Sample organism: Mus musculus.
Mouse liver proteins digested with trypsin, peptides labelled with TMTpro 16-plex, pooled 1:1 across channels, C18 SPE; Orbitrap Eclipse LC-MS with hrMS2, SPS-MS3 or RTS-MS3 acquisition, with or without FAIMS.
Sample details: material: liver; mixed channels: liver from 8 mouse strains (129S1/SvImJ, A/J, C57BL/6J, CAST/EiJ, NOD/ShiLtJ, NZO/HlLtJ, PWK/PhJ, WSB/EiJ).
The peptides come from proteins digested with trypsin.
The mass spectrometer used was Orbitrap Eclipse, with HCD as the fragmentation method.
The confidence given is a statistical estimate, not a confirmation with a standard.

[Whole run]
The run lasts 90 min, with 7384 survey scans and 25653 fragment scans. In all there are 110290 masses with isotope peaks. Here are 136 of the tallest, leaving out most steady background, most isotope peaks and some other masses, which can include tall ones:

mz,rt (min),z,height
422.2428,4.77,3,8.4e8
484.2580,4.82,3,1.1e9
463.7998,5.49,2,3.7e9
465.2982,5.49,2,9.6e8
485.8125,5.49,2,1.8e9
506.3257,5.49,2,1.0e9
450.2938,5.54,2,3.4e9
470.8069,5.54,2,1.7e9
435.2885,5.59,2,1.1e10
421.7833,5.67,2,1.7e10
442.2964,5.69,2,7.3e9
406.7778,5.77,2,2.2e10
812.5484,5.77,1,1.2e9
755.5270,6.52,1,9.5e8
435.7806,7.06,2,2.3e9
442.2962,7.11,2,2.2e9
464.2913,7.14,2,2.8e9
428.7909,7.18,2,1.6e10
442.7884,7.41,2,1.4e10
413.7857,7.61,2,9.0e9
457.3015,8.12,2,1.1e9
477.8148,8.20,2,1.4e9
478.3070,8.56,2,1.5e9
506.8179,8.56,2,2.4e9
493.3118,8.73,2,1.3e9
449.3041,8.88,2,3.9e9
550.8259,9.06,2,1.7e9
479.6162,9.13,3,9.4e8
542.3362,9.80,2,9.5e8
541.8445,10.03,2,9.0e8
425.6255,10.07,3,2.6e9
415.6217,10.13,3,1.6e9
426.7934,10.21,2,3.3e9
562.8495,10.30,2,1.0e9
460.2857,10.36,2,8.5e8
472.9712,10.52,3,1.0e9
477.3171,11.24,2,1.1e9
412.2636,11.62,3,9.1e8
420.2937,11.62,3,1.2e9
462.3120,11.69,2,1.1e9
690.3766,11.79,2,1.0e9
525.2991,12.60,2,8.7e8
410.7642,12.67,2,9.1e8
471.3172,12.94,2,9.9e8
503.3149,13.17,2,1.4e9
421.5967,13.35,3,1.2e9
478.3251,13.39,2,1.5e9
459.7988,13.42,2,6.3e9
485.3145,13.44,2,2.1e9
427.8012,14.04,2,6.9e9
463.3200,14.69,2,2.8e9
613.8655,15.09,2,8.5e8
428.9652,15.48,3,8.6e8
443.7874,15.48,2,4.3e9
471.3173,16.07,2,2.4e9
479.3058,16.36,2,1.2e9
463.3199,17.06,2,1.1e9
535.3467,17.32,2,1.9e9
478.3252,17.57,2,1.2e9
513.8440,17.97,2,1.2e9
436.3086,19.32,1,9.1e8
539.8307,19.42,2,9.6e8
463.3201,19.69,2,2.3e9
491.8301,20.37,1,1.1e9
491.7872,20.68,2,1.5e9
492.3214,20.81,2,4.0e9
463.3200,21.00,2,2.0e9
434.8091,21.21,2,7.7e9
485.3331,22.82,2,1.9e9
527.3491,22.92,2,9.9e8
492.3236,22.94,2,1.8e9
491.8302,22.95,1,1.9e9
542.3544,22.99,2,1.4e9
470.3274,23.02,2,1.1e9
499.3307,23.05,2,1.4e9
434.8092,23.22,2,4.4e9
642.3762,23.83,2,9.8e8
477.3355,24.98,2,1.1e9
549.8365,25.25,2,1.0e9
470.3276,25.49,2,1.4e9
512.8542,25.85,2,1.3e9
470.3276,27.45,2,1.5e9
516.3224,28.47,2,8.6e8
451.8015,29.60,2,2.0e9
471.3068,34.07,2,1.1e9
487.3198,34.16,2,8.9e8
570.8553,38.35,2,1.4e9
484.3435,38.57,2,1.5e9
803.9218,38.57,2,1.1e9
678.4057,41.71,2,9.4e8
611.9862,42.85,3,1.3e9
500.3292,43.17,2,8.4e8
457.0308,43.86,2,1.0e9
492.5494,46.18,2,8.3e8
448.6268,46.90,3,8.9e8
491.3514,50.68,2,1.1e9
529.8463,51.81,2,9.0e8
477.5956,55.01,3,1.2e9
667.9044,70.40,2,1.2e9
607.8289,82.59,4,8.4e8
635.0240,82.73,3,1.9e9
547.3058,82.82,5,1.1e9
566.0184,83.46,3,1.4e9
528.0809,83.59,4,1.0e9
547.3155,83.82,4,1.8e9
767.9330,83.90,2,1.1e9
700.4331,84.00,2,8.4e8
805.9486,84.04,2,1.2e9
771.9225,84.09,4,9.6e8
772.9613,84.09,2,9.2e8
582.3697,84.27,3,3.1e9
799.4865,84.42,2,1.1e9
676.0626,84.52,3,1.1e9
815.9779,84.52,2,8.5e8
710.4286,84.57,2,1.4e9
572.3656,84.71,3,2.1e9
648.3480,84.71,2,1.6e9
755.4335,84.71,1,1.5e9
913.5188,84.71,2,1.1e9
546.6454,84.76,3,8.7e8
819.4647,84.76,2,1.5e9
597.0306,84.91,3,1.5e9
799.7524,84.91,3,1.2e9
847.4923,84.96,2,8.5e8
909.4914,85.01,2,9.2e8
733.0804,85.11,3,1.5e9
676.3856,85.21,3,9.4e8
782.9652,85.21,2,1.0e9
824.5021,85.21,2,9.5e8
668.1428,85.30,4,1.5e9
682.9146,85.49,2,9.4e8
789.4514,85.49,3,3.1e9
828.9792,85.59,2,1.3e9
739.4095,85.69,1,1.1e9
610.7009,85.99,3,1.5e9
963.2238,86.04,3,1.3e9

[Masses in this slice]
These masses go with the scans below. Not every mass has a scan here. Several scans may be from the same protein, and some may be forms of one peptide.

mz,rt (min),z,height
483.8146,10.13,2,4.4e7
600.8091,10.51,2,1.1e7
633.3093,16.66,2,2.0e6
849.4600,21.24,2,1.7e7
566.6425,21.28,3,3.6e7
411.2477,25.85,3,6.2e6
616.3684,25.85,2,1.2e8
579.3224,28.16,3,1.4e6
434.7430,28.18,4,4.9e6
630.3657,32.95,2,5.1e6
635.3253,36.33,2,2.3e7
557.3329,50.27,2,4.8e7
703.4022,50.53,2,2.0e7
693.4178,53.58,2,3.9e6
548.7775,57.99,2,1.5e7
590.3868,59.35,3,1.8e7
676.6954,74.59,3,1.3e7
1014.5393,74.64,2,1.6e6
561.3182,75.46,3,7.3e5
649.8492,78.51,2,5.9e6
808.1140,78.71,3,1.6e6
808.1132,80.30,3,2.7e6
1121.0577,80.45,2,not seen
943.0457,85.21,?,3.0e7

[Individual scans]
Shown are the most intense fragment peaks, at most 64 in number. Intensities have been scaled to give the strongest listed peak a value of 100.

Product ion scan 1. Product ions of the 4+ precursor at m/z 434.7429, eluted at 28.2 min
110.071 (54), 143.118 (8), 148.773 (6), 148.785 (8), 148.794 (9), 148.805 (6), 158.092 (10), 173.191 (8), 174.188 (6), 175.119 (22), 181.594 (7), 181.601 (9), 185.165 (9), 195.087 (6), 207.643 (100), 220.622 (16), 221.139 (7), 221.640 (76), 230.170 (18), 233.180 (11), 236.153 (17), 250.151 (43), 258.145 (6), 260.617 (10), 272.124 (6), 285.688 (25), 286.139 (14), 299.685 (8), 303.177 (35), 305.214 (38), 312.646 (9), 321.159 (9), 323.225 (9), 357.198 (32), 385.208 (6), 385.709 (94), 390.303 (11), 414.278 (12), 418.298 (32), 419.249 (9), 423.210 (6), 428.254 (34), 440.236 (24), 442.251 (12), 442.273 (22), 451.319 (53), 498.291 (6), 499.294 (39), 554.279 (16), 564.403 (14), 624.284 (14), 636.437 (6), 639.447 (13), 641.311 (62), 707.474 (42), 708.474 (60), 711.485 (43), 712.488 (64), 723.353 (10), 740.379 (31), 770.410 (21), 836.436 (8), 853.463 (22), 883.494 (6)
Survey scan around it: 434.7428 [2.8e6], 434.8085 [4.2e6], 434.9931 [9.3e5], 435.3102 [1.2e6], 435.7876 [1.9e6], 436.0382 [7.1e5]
Ion assignments:
y1+ +R 175.119
y3+ +GA 303.177
y4+ +H 440.236
y4++ 220.622
y5+ +N 554.279
y6+ +S 641.311
y6++ 321.159
y7+ +V 740.379
y8+ +L 853.463
b1+ +(tmtpro)-H 442.273
b1++ 221.640
b2+ +G 499.294
b2++ 250.151
b3++ +V 299.685
b4++ +D 357.198
b5+ +G 770.410
b5++ 385.709
b6+ +I 883.494
b6++ 442.251
y1-NH3+ 158.092
y4-NH3+ 423.210
y6-NH3+ 624.284
y6-NH3++ 312.646
y7-NH3+ 723.353
y8-NH3+ 836.436
a1+ 414.278
internal HG 195.087
internal GVD 272.124
internal DGI 286.139
internal VDGI 385.208
immonium H 110.071
intact tag 305.214
Possible sequences:
#1 (tmtpro)-HGVDGILVSNHGAR (prob. 0.99)
Source protein: 2-Hydroxyacid oxidase 1 (Hao1, Q9WU19)

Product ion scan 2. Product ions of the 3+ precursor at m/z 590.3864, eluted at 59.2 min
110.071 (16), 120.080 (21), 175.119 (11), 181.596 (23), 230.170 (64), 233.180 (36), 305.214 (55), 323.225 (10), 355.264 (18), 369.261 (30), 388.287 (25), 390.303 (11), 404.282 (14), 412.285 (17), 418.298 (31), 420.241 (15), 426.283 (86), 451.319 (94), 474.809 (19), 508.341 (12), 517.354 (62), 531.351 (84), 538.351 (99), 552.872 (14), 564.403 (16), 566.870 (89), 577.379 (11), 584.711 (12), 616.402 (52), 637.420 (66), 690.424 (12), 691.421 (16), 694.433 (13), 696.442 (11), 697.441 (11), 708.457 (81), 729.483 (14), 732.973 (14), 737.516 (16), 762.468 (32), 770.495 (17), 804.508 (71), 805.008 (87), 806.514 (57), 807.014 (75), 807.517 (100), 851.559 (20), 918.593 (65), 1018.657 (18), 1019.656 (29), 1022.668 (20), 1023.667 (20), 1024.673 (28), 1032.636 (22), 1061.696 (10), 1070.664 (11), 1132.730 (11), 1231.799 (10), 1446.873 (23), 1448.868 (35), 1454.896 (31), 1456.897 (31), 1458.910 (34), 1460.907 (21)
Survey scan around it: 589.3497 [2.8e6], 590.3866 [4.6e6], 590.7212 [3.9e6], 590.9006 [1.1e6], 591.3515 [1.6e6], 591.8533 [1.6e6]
Ion assignments:
y1+ +K(tmtpro) 451.319
y2+ +S 538.351
y3+ +V 637.420
y4+ +A 708.457
y6+ +PL 918.593
y7+ +N 1032.636
b1+ +(tmtpro)-K(tmtpro) 737.516
b1++ 369.261
b2+ +N 851.559
b2++ 426.283
b3++ +P 474.809
b4+ +L 1061.696
b4++ 531.351
b5+ +A 1132.730
b5++ 566.870
b6+ +V 1231.799
b6++ 616.402
y5-NH3+ 804.508
prec-NH3+++ 584.711
intact tag 305.214
Possible sequences:
#1 (tmtpro)-K(tmtpro)NPLAVSK(tmtpro) (prob. 0.99)
Source protein: 2-Hydroxyacid oxidase 1 (Hao1, Q9WU19)

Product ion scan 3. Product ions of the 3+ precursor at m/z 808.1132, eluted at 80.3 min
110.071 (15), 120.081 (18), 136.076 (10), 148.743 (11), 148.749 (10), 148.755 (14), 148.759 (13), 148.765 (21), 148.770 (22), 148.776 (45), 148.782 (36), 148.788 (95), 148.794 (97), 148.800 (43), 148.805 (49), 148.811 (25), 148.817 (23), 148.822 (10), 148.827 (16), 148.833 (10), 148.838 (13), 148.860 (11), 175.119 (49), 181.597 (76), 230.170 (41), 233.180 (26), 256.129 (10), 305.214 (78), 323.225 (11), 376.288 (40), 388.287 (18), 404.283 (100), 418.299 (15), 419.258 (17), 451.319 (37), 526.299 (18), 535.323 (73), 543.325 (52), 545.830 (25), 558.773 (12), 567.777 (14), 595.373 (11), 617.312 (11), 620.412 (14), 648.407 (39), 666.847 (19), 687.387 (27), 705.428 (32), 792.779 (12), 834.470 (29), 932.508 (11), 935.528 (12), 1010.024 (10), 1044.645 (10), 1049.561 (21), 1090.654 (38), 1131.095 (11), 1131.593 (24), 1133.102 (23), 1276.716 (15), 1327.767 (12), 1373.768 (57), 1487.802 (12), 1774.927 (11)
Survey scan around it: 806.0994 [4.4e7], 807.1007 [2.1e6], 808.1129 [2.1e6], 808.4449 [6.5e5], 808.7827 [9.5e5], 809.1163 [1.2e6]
Ion assignments:
y1+ +R 175.119
y5+ 543.325
y7+ +S(fo)K(tmtpro) 1090.654
y7++ 545.830
y9+ +AD 1276.716
y10+ +P 1373.768
y10++ 687.387
y11+ +N 1487.802
y14+ +GET 1774.927
y16++ +ML 1010.024
b1+ +(tmtpro)-V 404.283
b2+ +M 535.323
b3+ +L 648.407
b4+ +G 705.428
b5+ +E 834.470
b7+ +TN 1049.561
y5-NH3+ 526.299
a1+ 376.288
a3+ 620.412
internal PGT 256.129
intact tag 305.214
Possible sequences:
#1 (tmtpro)-VMLGETNPADS(fo)K(tmtpro)PGTIR (prob. 0.90)
Source protein: Nucleoside diphosphate kinase B (Nme2, Q01768) (or a close relative)

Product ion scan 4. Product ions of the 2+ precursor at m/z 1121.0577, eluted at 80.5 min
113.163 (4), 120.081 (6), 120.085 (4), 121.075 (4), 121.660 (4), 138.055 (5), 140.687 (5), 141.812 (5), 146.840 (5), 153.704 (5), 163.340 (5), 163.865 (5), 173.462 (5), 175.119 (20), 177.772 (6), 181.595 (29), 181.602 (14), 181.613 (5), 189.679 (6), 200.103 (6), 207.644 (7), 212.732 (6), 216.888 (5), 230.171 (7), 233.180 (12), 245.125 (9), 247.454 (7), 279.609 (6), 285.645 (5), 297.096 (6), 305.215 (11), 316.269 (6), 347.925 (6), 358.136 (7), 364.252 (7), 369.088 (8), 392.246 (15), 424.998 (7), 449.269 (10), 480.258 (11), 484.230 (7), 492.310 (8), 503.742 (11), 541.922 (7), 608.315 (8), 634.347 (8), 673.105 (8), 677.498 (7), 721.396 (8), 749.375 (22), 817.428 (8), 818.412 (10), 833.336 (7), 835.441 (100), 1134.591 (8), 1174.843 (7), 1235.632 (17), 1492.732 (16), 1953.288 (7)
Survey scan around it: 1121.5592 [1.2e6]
Ion assignments:
y1+ +R 175.119
y4+ +AFS 480.258
y5+ +Q 608.315
y6+ +I 721.396
y7+ +N 835.441
y10+ +LAD 1134.591
y11+ +T 1235.632
y13+ +QE 1492.732
b1+ +(tmtpro)-S 392.246
b2+ +G 449.269
b4+ +AN 634.347
b5+ +D 749.375
y2-NH3+ 245.125
y7-H2O+ 817.428
y7-NH3+ 818.412
a1+ 364.252
a3+ 492.310
internal QA 200.103
internal NDQ 358.136
immonium F 120.081
intact tag 305.215
Possible sequences:
#1 (tmtpro)-SGANDQETLADNIQAFSR (prob. 0.99)
Source protein: 2-Hydroxyacid oxidase 1 (Hao1, Q9WU19)

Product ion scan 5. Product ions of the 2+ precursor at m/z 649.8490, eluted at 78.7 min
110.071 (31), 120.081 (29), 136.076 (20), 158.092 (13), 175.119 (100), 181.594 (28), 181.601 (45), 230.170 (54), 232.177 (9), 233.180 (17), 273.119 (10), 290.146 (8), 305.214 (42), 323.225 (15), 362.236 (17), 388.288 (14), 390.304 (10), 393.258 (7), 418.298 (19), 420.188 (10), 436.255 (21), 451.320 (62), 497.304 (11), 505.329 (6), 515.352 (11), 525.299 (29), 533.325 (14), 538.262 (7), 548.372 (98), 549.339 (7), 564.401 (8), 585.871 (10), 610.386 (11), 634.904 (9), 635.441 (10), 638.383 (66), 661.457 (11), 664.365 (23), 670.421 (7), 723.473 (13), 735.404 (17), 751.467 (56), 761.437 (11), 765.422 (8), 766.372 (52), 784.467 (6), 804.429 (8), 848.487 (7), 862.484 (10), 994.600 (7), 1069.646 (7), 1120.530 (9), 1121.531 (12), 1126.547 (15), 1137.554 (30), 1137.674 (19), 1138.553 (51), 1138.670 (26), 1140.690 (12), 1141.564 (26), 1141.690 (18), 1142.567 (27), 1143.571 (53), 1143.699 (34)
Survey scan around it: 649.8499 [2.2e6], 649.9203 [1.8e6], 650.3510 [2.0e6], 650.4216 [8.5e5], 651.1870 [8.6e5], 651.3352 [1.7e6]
Ion assignments:
y1+ +R 175.119
y2+ +D 290.146
y4+ +TF 538.262
y6+ +DL 766.372
b1+ +(tmtpro)-I 418.298
b2+ +D 533.325
b4+ +DL 761.437
b5+ +T 862.484
y1-NH3+ 158.092
y2-NH3+ 273.119
y3-NH3+ 420.188
a1+ 390.304
a2+ 505.329
immonium F 120.081
intact tag 305.214
Possible sequences:
#1 (tmtpro)-IDDLTFDR (prob. 0.99)
Source protein: Gamma-butyrobetaine dioxygenase (Bbox1, Q924Y0)

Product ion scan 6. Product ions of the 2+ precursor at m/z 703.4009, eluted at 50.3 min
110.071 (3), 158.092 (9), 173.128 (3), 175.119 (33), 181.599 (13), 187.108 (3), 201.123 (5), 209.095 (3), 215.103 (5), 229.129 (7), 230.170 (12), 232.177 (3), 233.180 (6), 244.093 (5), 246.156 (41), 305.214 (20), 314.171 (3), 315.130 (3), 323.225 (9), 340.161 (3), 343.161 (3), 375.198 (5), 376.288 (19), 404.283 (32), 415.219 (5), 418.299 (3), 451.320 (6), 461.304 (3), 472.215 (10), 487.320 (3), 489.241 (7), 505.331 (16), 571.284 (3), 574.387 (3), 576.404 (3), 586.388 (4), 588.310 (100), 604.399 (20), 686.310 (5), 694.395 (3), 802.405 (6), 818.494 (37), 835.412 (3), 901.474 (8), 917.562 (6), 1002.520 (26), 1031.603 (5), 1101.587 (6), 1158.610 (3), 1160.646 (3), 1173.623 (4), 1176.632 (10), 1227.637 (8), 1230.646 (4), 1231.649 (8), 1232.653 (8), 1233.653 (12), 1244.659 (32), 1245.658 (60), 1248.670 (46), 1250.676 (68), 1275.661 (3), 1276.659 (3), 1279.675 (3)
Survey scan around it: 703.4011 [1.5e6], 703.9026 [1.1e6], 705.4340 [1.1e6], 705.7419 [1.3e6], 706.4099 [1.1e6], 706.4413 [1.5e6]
Ion assignments:
y1+ +R 175.119
y2+ +A 246.156
y3+ +E 375.198
y4+ +N 489.241
y5+ +V 588.310
y7+ +VD 802.405
y8+ +V 901.474
y9+ +T 1002.520
b1+ +(tmtpro)-V 404.283
b2+ +T 505.331
b3+ +V 604.399
b5+ +VD 818.494
b6+ +V 917.562
b7+ +N 1031.603
b8+ +E 1160.646
y1-NH3+ 158.092
y2-NH3+ 229.129
y4-NH3+ 472.215
y5-NH3+ 571.284
y6-NH3+ 686.310
b2-H2O+ 487.320
b3-H2O+ 586.388
a1+ 376.288
a3+ 576.404
prec-H2O++ 694.395
internal TV-CO 173.128
internal VD-CO 187.108
internal TV 201.123
internal VD 215.103
internal NE 244.093
internal VVD 314.171
internal NEA 315.130
internal VNE 343.161
internal TVVD 415.219
intact tag 305.214
Possible sequences:
#1 (tmtpro)-VTVVDVNEAR (prob. 0.99)
Source protein: UDP-glucose 6-dehydrogenase (Ugdh, O70475)

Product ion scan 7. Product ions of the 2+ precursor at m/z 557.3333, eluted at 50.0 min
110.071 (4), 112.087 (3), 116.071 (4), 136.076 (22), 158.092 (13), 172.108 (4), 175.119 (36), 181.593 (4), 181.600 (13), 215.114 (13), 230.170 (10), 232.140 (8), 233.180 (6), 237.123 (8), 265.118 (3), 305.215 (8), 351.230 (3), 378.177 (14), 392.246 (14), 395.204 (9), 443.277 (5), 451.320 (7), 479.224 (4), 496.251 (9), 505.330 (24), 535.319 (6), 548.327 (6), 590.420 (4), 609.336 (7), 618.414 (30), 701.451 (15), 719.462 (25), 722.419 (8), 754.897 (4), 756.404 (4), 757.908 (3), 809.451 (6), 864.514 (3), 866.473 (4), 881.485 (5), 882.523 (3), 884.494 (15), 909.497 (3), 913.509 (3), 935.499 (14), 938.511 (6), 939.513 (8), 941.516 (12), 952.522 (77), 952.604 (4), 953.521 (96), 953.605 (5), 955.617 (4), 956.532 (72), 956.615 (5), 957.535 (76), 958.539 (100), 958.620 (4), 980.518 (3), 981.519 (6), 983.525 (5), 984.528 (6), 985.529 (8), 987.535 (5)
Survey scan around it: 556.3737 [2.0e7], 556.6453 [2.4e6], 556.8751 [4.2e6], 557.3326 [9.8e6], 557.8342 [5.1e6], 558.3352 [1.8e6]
Ion assignments:
y1+ +R 175.119
y2+ +G 232.140
y3+ +Y 395.204
y4+ +T 496.251
y5+ +L 609.336
y6+ +L 722.419
b1+ +(tmtpro)-S 392.246
b2+ +L 505.330
b3+ +L 618.414
b4+ +T 719.462
b5+ +Y 882.523
y1-NH3+ 158.092
y2-NH3+ 215.114
y3-NH3+ 378.177
y4-NH3+ 479.224
b4-H2O+ 701.451
b5-H2O+ 864.514
a3+ 590.420
prec-H2O++ 548.327
immonium R-NH3 112.087
immonium Y 136.076
intact tag 305.215
Possible sequences:
#1 (tmtpro)-SLLTYGR (prob. 0.99)
Source protein: Cytochrome b-c1 complex subunit 1, mitochondrial (Uqcrc1, Q9CZ13)

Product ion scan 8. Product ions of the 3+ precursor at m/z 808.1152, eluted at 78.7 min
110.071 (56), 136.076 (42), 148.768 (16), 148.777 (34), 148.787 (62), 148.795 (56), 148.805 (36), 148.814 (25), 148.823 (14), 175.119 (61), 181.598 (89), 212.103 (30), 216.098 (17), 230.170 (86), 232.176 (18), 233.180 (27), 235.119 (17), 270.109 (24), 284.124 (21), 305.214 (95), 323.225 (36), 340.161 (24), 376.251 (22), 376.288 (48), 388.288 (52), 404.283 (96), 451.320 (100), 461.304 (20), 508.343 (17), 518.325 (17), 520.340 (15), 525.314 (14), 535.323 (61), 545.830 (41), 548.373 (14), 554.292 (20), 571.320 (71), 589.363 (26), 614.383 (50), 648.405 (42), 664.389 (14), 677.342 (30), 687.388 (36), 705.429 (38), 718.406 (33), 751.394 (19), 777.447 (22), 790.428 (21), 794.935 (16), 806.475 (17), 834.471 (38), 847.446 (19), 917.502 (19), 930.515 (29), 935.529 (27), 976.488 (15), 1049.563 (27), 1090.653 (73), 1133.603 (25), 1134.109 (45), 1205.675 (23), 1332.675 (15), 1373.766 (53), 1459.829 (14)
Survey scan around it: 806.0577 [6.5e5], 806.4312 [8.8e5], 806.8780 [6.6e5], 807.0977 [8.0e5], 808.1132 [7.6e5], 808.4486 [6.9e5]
Same precursor as scan 3, but 2 min earlier. A modification may sit on another residue here, which would move the fragments between the two sites. Recurring here: that scan's b4+, b5+, b7+, y1+, y7+, y7++, y10+ and y10++.
Ion assignments:
y1+ +R 175.119
y5+ 571.320
y7+ +SK(tmtpro) 1090.653
y7++ 545.830
y8+ +D 1205.675
y10+ +PA 1373.766
y10++ 687.388
y12++ +TN 794.935
b1+ +(tmtpro)-V 404.283
b2+ +M 535.323
b3+ +L 648.405
b4+ +G 705.429
b5+ +E 834.471
b7+ +TN 1049.563
b10+ +PAD 1332.675
y5-NH3+ 554.292
b6-H2O+ 917.502
a1+ 376.288
a5+ 806.475
internal PAD 284.124
intact tag 305.214
Possible sequences:
#1 (tmtpro)-VMLGETNPADSK(tmtpro)PGT(fo)IR (prob. 0.85)
Source protein: Nucleoside diphosphate kinase B (Nme2, Q01768) (or a close relative)

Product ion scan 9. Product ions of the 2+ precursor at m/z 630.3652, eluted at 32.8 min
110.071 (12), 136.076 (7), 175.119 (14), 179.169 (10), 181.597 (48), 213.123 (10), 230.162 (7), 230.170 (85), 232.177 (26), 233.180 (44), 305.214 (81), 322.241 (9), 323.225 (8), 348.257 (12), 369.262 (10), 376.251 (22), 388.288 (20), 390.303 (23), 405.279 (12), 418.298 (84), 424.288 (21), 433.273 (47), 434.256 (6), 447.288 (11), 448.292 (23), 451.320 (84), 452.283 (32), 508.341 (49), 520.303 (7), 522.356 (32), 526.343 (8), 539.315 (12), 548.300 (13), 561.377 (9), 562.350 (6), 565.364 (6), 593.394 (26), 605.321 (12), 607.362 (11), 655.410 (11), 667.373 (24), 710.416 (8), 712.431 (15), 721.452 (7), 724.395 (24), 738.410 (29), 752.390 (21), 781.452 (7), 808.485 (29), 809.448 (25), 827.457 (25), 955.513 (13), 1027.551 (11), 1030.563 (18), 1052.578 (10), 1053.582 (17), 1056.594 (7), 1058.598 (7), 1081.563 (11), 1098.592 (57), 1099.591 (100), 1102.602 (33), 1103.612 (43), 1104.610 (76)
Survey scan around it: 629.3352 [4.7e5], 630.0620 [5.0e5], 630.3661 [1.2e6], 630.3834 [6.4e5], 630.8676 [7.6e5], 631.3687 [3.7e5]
Ion assignments:
y1+ +K(tmtpro) 451.320
y2+ +G 508.341
y3+ +F 655.410
y4+ +G 712.431
b1+ +(tmtpro)-A 376.251
b3+ +S(fo)G 548.300
b4+ +G 605.321
b5+ +F 752.390
a1+ 348.257
a3+ 520.303
a5+ 724.395
intact tag 305.214
Possible sequences:
#1 (tmtpro)-AS(fo)GGFGK(tmtpro) (prob. 0.60)
#2 (tmtpro)-AGS(fo)GFGK(tmtpro) (prob. 0.30)
Source protein: Leucine-rich repeat protein SHOC-2 (Shoc2, O88520), if the peptide is right

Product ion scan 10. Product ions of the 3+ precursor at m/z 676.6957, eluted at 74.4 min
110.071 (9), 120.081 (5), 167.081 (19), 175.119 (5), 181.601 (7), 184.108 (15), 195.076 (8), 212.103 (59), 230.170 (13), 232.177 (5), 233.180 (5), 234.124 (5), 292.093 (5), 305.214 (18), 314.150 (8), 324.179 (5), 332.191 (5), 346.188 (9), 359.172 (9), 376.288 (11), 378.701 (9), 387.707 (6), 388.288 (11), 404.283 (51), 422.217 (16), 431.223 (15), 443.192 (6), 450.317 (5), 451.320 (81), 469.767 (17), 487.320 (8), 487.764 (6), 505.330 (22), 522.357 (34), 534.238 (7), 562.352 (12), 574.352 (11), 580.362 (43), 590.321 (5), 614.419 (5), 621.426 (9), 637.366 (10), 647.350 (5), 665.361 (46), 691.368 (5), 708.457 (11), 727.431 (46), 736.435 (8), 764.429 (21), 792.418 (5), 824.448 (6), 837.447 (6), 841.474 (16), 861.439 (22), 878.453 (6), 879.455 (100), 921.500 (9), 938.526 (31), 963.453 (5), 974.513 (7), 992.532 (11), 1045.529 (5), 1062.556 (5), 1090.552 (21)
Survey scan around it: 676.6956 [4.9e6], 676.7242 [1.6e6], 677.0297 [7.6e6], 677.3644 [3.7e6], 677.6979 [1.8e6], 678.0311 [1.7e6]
Ion assignments:
y1+ +K(tmtpro) 451.320
y2+ +E 580.362
y3+ +F 727.431
y4+ +N 841.474
y5+ +P 938.526
y5++ 469.767
b1+ +(tmtpro)-V 404.283
b2+ +T 505.330
b3+ +C(cam) 665.361
b4+ +V 764.429
b5+ +D 879.455
b7+ +PN 1090.552
y2-H2O+ 562.352
y4-NH3+ 824.448
y5-NH3+ 921.500
b2-H2O+ 487.320
b3-H2O+ 647.350
b5-H2O+ 861.439
a1+ 376.288
a3+ 637.366
a4+ 736.435
a7+ 1062.556
internal PN-CO 184.108
internal PN 212.103
internal PNF 359.172
immonium F 120.081
intact tag 305.214
Possible sequences:
#1 (tmtpro)-VTC(cam)VDPNPNFEK(tmtpro) (prob. 0.99)
Source protein: Thiol S-methyltransferase TMT1B (Tmt1b, Q9DD20)

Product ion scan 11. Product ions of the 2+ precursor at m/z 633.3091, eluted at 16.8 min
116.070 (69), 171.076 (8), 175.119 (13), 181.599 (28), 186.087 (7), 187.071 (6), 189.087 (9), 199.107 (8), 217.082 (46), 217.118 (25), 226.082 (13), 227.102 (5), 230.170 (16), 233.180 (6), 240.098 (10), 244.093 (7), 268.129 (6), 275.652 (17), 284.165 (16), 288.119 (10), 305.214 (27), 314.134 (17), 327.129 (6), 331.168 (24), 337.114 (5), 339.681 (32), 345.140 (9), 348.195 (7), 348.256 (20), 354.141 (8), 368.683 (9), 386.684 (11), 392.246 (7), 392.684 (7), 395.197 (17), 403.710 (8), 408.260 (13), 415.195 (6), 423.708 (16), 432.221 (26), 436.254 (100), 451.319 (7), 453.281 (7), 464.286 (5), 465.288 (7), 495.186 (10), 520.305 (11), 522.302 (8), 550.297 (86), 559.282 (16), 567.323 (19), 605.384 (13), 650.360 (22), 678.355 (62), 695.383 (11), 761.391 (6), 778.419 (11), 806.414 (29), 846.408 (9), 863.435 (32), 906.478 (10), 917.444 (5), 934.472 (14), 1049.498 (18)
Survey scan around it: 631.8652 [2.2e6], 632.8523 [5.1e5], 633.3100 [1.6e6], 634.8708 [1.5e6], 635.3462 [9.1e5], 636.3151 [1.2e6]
Ion assignments:
y1+ +P 116.070
y2+ +T 217.118
b1+ +(tmtpro)-M 436.254
b2+ +N 550.297
b3+ +Q 678.355
b4+ +Q 806.414
b5+ +G 863.435
b6+ +A 934.472
b7+ +D 1049.498
y2-H2O+ 199.107
y3-H2O+ 314.134
b5-NH3+ 846.408
b6-NH3+ 917.444
a1+ 408.260
a2+ 522.302
a3+ 650.360
a4+ 778.419
a6+ 906.478
internal QG 186.087
internal AD 187.071
internal DT-CO 189.087
internal DT 217.082
internal GAD 244.093
internal ADT 288.119
internal GADT 345.140
intact tag 305.214
Possible sequences:
#1 (tmtpro)-MNQQGADTP (prob. 0.99)
Source protein: SEC14-like protein 2 (Sec14l2, Q99J08)

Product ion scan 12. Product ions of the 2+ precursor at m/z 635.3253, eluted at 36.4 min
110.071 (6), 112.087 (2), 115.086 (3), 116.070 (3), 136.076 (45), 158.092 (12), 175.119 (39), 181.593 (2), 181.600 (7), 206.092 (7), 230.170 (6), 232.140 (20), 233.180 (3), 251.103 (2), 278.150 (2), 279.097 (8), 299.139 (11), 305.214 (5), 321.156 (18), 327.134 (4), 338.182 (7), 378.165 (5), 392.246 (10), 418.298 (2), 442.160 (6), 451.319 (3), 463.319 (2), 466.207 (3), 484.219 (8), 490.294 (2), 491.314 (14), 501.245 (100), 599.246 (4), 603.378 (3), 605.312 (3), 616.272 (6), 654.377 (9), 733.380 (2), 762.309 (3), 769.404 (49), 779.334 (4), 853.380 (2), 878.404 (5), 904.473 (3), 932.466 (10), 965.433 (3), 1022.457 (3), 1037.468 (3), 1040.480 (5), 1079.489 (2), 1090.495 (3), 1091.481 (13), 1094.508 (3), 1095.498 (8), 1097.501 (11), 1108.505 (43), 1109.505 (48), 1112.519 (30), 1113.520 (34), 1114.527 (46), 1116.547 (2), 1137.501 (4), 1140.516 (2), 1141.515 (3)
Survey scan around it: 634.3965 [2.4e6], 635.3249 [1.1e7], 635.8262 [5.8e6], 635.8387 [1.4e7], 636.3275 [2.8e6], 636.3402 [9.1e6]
Ion assignments:
y1+ +R 175.119
y2+ +Y 338.182
y3+ +Y 501.245
y4+ +D 616.272
y5+ +Y 779.334
y6+ +V 878.404
b1+ +(tmtpro)-S 392.246
b2+ +V 491.314
b3+ +Y 654.377
b4+ +D 769.404
b5+ +Y 932.466
y1-NH3+ 158.092
y2-NH3+ 321.156
y3-NH3+ 484.219
y4-NH3+ 599.246
y5-NH3+ 762.309
a2+ 463.319
a5+ 904.473
internal YD-CO 251.103
internal YD 279.097
internal YY-CO 299.139
internal YY 327.134
internal VYD 378.165
internal YDY 442.160
immonium R-NH3 112.087
immonium Y 136.076
intact tag 305.214
Possible sequences:
#1 (tmtpro)-SVYDYYR (prob. 0.99)
Source protein: 2-Hydroxyacid oxidase 1 (Hao1, Q9WU19)

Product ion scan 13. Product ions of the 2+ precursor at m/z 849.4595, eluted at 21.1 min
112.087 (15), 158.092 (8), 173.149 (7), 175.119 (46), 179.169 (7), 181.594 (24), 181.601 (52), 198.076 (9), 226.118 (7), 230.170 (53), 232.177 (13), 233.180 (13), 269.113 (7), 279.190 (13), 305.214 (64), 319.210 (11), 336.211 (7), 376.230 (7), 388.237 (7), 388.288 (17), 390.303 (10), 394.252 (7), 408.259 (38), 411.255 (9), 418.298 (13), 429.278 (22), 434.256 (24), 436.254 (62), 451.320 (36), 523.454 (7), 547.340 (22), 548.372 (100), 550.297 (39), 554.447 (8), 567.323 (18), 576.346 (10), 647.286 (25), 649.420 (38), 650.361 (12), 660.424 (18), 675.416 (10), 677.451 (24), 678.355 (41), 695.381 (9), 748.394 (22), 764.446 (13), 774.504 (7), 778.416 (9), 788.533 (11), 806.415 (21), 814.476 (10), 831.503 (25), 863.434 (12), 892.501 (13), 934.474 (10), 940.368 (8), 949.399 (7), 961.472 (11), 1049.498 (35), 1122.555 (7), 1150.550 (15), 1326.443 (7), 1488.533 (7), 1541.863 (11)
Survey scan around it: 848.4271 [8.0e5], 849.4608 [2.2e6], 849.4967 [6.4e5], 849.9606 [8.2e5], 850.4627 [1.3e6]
Relative to scan 11, this peptide measures about 432.30 Da heavier. Recurring here: that scan's b1+, b2+, b3+, b4+, b5+, b6+ and b7+. Moved by the same mass: that scan's y1+ to 548.372 (y2+ here), y2+ to 649.420 (y3+ here).
Ion assignments:
y1+ +K(tmtpro) 451.320
y2+ +P 548.372
y3+ +T 649.420
y4+ +D 764.446
y6+ +GA 892.501
b1+ +(tmtpro)-M 436.254
b2+ +N 550.297
b3+ +Q 678.355
b4+ +Q 806.415
b5+ +G 863.434
b6+ +A 934.474
b7+ +D 1049.498
b8+ +T 1150.550
a1+ 408.259
a3+ 650.361
a4+ 778.416
a8+ 1122.555
intact tag 305.214
Possible sequences:
#1 (tmtpro)-MNQQGADTPK(tmtpro) (prob. 0.99)
Source protein: SEC14-like protein 2 (Sec14l2, Q99J08)

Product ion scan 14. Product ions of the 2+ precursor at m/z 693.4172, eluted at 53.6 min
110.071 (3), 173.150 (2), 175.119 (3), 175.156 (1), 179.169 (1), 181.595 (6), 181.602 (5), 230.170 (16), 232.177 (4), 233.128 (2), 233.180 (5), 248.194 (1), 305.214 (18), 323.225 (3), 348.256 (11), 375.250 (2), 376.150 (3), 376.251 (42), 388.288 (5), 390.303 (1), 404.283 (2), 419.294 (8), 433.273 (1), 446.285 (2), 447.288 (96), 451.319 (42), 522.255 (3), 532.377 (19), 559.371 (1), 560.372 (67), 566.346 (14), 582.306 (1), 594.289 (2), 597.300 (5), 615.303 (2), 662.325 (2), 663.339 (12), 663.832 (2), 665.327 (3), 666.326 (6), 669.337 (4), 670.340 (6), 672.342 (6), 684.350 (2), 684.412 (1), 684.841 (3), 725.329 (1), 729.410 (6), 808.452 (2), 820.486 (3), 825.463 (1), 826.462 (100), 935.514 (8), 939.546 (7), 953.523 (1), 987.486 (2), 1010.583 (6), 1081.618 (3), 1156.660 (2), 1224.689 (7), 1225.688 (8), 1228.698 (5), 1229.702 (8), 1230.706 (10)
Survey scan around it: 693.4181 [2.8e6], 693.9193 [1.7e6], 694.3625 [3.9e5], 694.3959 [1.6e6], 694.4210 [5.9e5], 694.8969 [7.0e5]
Ion assignments:
y1+ +K(tmtpro) 451.319
y2+ +D 566.346
y3+ +Y 729.410
y4+ +P 826.462
y5+ +I 939.546
y6+ +A 1010.583
b1+ +(tmtpro)-A 376.251
b2+ +A 447.288
b3+ +I 560.372
b5+ +PY 820.486
b6+ +D 935.514
y4-H2O+ 808.452
a1+ 348.256
a2+ 419.294
a3+ 532.377
prec-H2O++ 684.412
internal PYD 376.150
intact tag 305.214
Possible sequences:
#1 (tmtpro)-AAIPYDK(tmtpro) (prob. 0.99)
Source protein: CD302 antigen (Cd302, Q9DCG2)

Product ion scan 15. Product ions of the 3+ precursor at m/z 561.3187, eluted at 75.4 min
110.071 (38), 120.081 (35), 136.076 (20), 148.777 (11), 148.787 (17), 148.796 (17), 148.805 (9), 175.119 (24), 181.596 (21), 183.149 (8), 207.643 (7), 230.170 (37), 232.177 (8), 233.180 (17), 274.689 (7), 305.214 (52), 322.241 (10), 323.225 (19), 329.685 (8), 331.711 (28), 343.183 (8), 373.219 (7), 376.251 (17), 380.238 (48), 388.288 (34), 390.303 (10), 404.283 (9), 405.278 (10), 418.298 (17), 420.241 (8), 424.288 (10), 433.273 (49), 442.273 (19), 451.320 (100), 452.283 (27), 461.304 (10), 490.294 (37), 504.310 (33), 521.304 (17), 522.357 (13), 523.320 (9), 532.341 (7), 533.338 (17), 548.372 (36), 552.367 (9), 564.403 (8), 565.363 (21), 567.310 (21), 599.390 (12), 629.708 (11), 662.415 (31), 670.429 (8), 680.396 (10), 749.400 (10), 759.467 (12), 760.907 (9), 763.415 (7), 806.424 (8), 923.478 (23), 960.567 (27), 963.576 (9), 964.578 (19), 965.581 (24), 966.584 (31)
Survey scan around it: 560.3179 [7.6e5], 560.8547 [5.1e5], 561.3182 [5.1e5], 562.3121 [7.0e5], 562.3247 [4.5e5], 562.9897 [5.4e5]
Ion assignments:
y1+ +K(tmtpro) 451.320
y2+ +N 565.363
y3+ +P 662.415
y3++ 331.711
y4+ +P 759.467
y4++ 380.238
b1+ +(tmtpro)-F 452.283
b2+ +S(fo) 567.310
b3+ +L 680.396
b5+ +QD 923.478
a1+ 424.288
immonium F 120.081
intact tag 305.214
Possible sequences:
#1 (tmtpro)-FS(fo)LQDPPNK(tmtpro) (prob. 0.90)
Source protein: UDP-glucose 6-dehydrogenase (Ugdh, O70475)

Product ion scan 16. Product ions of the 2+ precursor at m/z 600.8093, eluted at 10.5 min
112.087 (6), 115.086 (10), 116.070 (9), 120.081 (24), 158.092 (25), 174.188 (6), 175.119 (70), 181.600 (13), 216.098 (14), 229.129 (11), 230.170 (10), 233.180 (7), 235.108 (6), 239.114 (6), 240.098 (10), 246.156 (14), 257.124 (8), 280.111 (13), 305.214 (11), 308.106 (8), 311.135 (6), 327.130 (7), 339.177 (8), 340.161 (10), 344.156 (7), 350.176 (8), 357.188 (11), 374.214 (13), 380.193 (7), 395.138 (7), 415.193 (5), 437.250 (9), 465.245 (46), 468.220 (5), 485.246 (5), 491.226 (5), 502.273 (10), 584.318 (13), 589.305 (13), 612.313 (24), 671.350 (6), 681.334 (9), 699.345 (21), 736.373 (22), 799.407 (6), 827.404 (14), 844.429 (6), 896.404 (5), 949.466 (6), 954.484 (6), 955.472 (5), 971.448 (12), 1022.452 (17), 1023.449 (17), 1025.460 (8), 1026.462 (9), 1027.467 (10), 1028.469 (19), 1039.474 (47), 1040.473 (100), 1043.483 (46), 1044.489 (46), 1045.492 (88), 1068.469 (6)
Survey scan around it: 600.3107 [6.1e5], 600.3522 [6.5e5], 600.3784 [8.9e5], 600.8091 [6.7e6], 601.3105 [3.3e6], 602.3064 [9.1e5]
Ion assignments:
y1+ +R 175.119
y2+ +A 246.156
y3+ +Q 374.214
y4+ +Q 502.273
y5+ +S 589.305
y6+ +F 736.373
b1+ +(tmtpro)-C(cam) 465.245
b2+ +F 612.313
b3+ +S 699.345
b4+ +Q 827.404
y1-NH3+ 158.092
y2-NH3+ 229.129
y3-NH3+ 357.188
y4-NH3+ 485.246
b3-H2O+ 681.334
a1+ 437.250
a2+ 584.318
a3+ 671.350
a4+ 799.407
internal SQQ 344.156
internal SQQA 415.193
internal FSQQ 491.226
immonium R-NH3 112.087
immonium F 120.081
intact tag 305.214
Possible sequences:
#1 (tmtpro)-C(cam)FSQQAR (prob. 0.99)
Source protein: Gamma-butyrobetaine dioxygenase (Bbox1, Q924Y0)

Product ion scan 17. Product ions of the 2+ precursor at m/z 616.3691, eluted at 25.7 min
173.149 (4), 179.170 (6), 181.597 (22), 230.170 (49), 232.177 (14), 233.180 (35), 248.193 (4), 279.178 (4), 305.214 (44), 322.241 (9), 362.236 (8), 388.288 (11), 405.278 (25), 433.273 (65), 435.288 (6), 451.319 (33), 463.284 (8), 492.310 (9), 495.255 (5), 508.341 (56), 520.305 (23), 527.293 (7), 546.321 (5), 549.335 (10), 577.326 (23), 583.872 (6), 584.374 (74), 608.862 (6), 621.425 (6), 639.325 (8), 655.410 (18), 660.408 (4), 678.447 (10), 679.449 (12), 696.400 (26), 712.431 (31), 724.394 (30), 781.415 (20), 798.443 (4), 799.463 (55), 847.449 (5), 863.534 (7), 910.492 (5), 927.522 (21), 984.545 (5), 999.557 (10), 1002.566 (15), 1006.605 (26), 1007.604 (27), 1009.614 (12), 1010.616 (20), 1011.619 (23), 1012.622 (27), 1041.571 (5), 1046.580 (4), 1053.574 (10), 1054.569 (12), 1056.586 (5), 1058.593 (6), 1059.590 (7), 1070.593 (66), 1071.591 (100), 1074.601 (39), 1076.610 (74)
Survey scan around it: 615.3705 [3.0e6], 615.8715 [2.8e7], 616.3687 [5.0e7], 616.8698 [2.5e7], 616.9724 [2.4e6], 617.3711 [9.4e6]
Ion assignments:
y1+ +K(tmtpro) 451.319
y2+ +G 508.341
y3+ +F 655.410
y4+ +G 712.431
b2+ +(tmtpro)-AS 463.284
b3+ +G 520.305
b4+ +G 577.326
b5+ +F 724.394
b6+ +G 781.415
a2+ 435.288
a3+ 492.310
a4+ 549.335
a5+ 696.400
intact tag 305.214
Possible sequences:
#1 (tmtpro)-ASGGFGK(tmtpro) (prob. 0.98)
Source protein: Leucine-rich repeat protein SHOC-2 (Shoc2, O88520)

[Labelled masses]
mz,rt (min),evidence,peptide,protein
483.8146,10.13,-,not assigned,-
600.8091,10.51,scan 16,(tmtpro)-C(cam)FSQQAR,Bbox1
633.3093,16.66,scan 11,(tmtpro)-MNQQGADTP,Sec14l2
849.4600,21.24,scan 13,(tmtpro)-MNQQGADTPK(tmtpro),Sec14l2
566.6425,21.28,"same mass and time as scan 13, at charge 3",(tmtpro)-MNQQGADTPK(tmtpro),Sec14l2
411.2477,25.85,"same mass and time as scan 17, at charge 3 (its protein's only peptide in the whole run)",(tmtpro)-ASGGFGK(tmtpro),Shoc2 (rests on one peptide)
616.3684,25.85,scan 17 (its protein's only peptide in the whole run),(tmtpro)-ASGGFGK(tmtpro),Shoc2 (rests on one peptide)
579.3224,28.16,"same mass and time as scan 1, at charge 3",(tmtpro)-HGVDGILVSNHGAR,Hao1
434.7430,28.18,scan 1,(tmtpro)-HGVDGILVSNHGAR,Hao1
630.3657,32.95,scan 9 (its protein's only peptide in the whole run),(tmtpro)-AS(fo)GGFGK(tmtpro) (uncertain),"Shoc2, if the peptide is right (rests on one peptide)"
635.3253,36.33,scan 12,(tmtpro)-SVYDYYR,Hao1
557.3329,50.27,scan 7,(tmtpro)-SLLTYGR,Uqcrc1
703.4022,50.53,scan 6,(tmtpro)-VTVVDVNEAR,Ugdh
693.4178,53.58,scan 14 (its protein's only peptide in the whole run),(tmtpro)-AAIPYDK(tmtpro),Cd302 (rests on one peptide)
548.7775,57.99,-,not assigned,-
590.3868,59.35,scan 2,(tmtpro)-K(tmtpro)NPLAVSK(tmtpro),Hao1
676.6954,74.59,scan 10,(tmtpro)-VTC(cam)VDPNPNFEK(tmtpro),Tmt1b
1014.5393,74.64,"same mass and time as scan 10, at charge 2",(tmtpro)-VTC(cam)VDPNPNFEK(tmtpro),Tmt1b
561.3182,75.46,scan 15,(tmtpro)-FS(fo)LQDPPNK(tmtpro),Ugdh
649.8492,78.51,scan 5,(tmtpro)-IDDLTFDR,Bbox1
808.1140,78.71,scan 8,(tmtpro)-VMLGETNPADSK(tmtpro)PGT(fo)IR,Nme2 (or a close relative)
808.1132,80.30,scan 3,(tmtpro)-VMLGETNPADS(fo)K(tmtpro)PGTIR,Nme2 (or a close relative)
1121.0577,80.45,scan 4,(tmtpro)-SGANDQETLADNIQAFSR,Hao1
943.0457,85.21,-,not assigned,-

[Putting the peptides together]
- Scans 1, 2, 4 and 12: 4 peptides of 2-Hydroxyacid oxidase 1 (Hao1, Q9WU19). These scans cover residues 22-46, 250-263 and 362-369 of its 370 residues.
- Scans 5 and 16: 2 peptides of Gamma-butyrobetaine dioxygenase (Bbox1, Q924Y0). These scans cover residues 64-71 and 95-101 of its 387 residues.
- Scans 6 and 15: 2 peptides of UDP-glucose 6-dehydrogenase (Ugdh, O70475). These scans cover residues 32-41 and 481-489 of its 493 residues.
- Scans 11 and 13: 2 peptides of SEC14-like protein 2 (Sec14l2, Q99J08). These scans cover residues 394-403 of its 403 residues.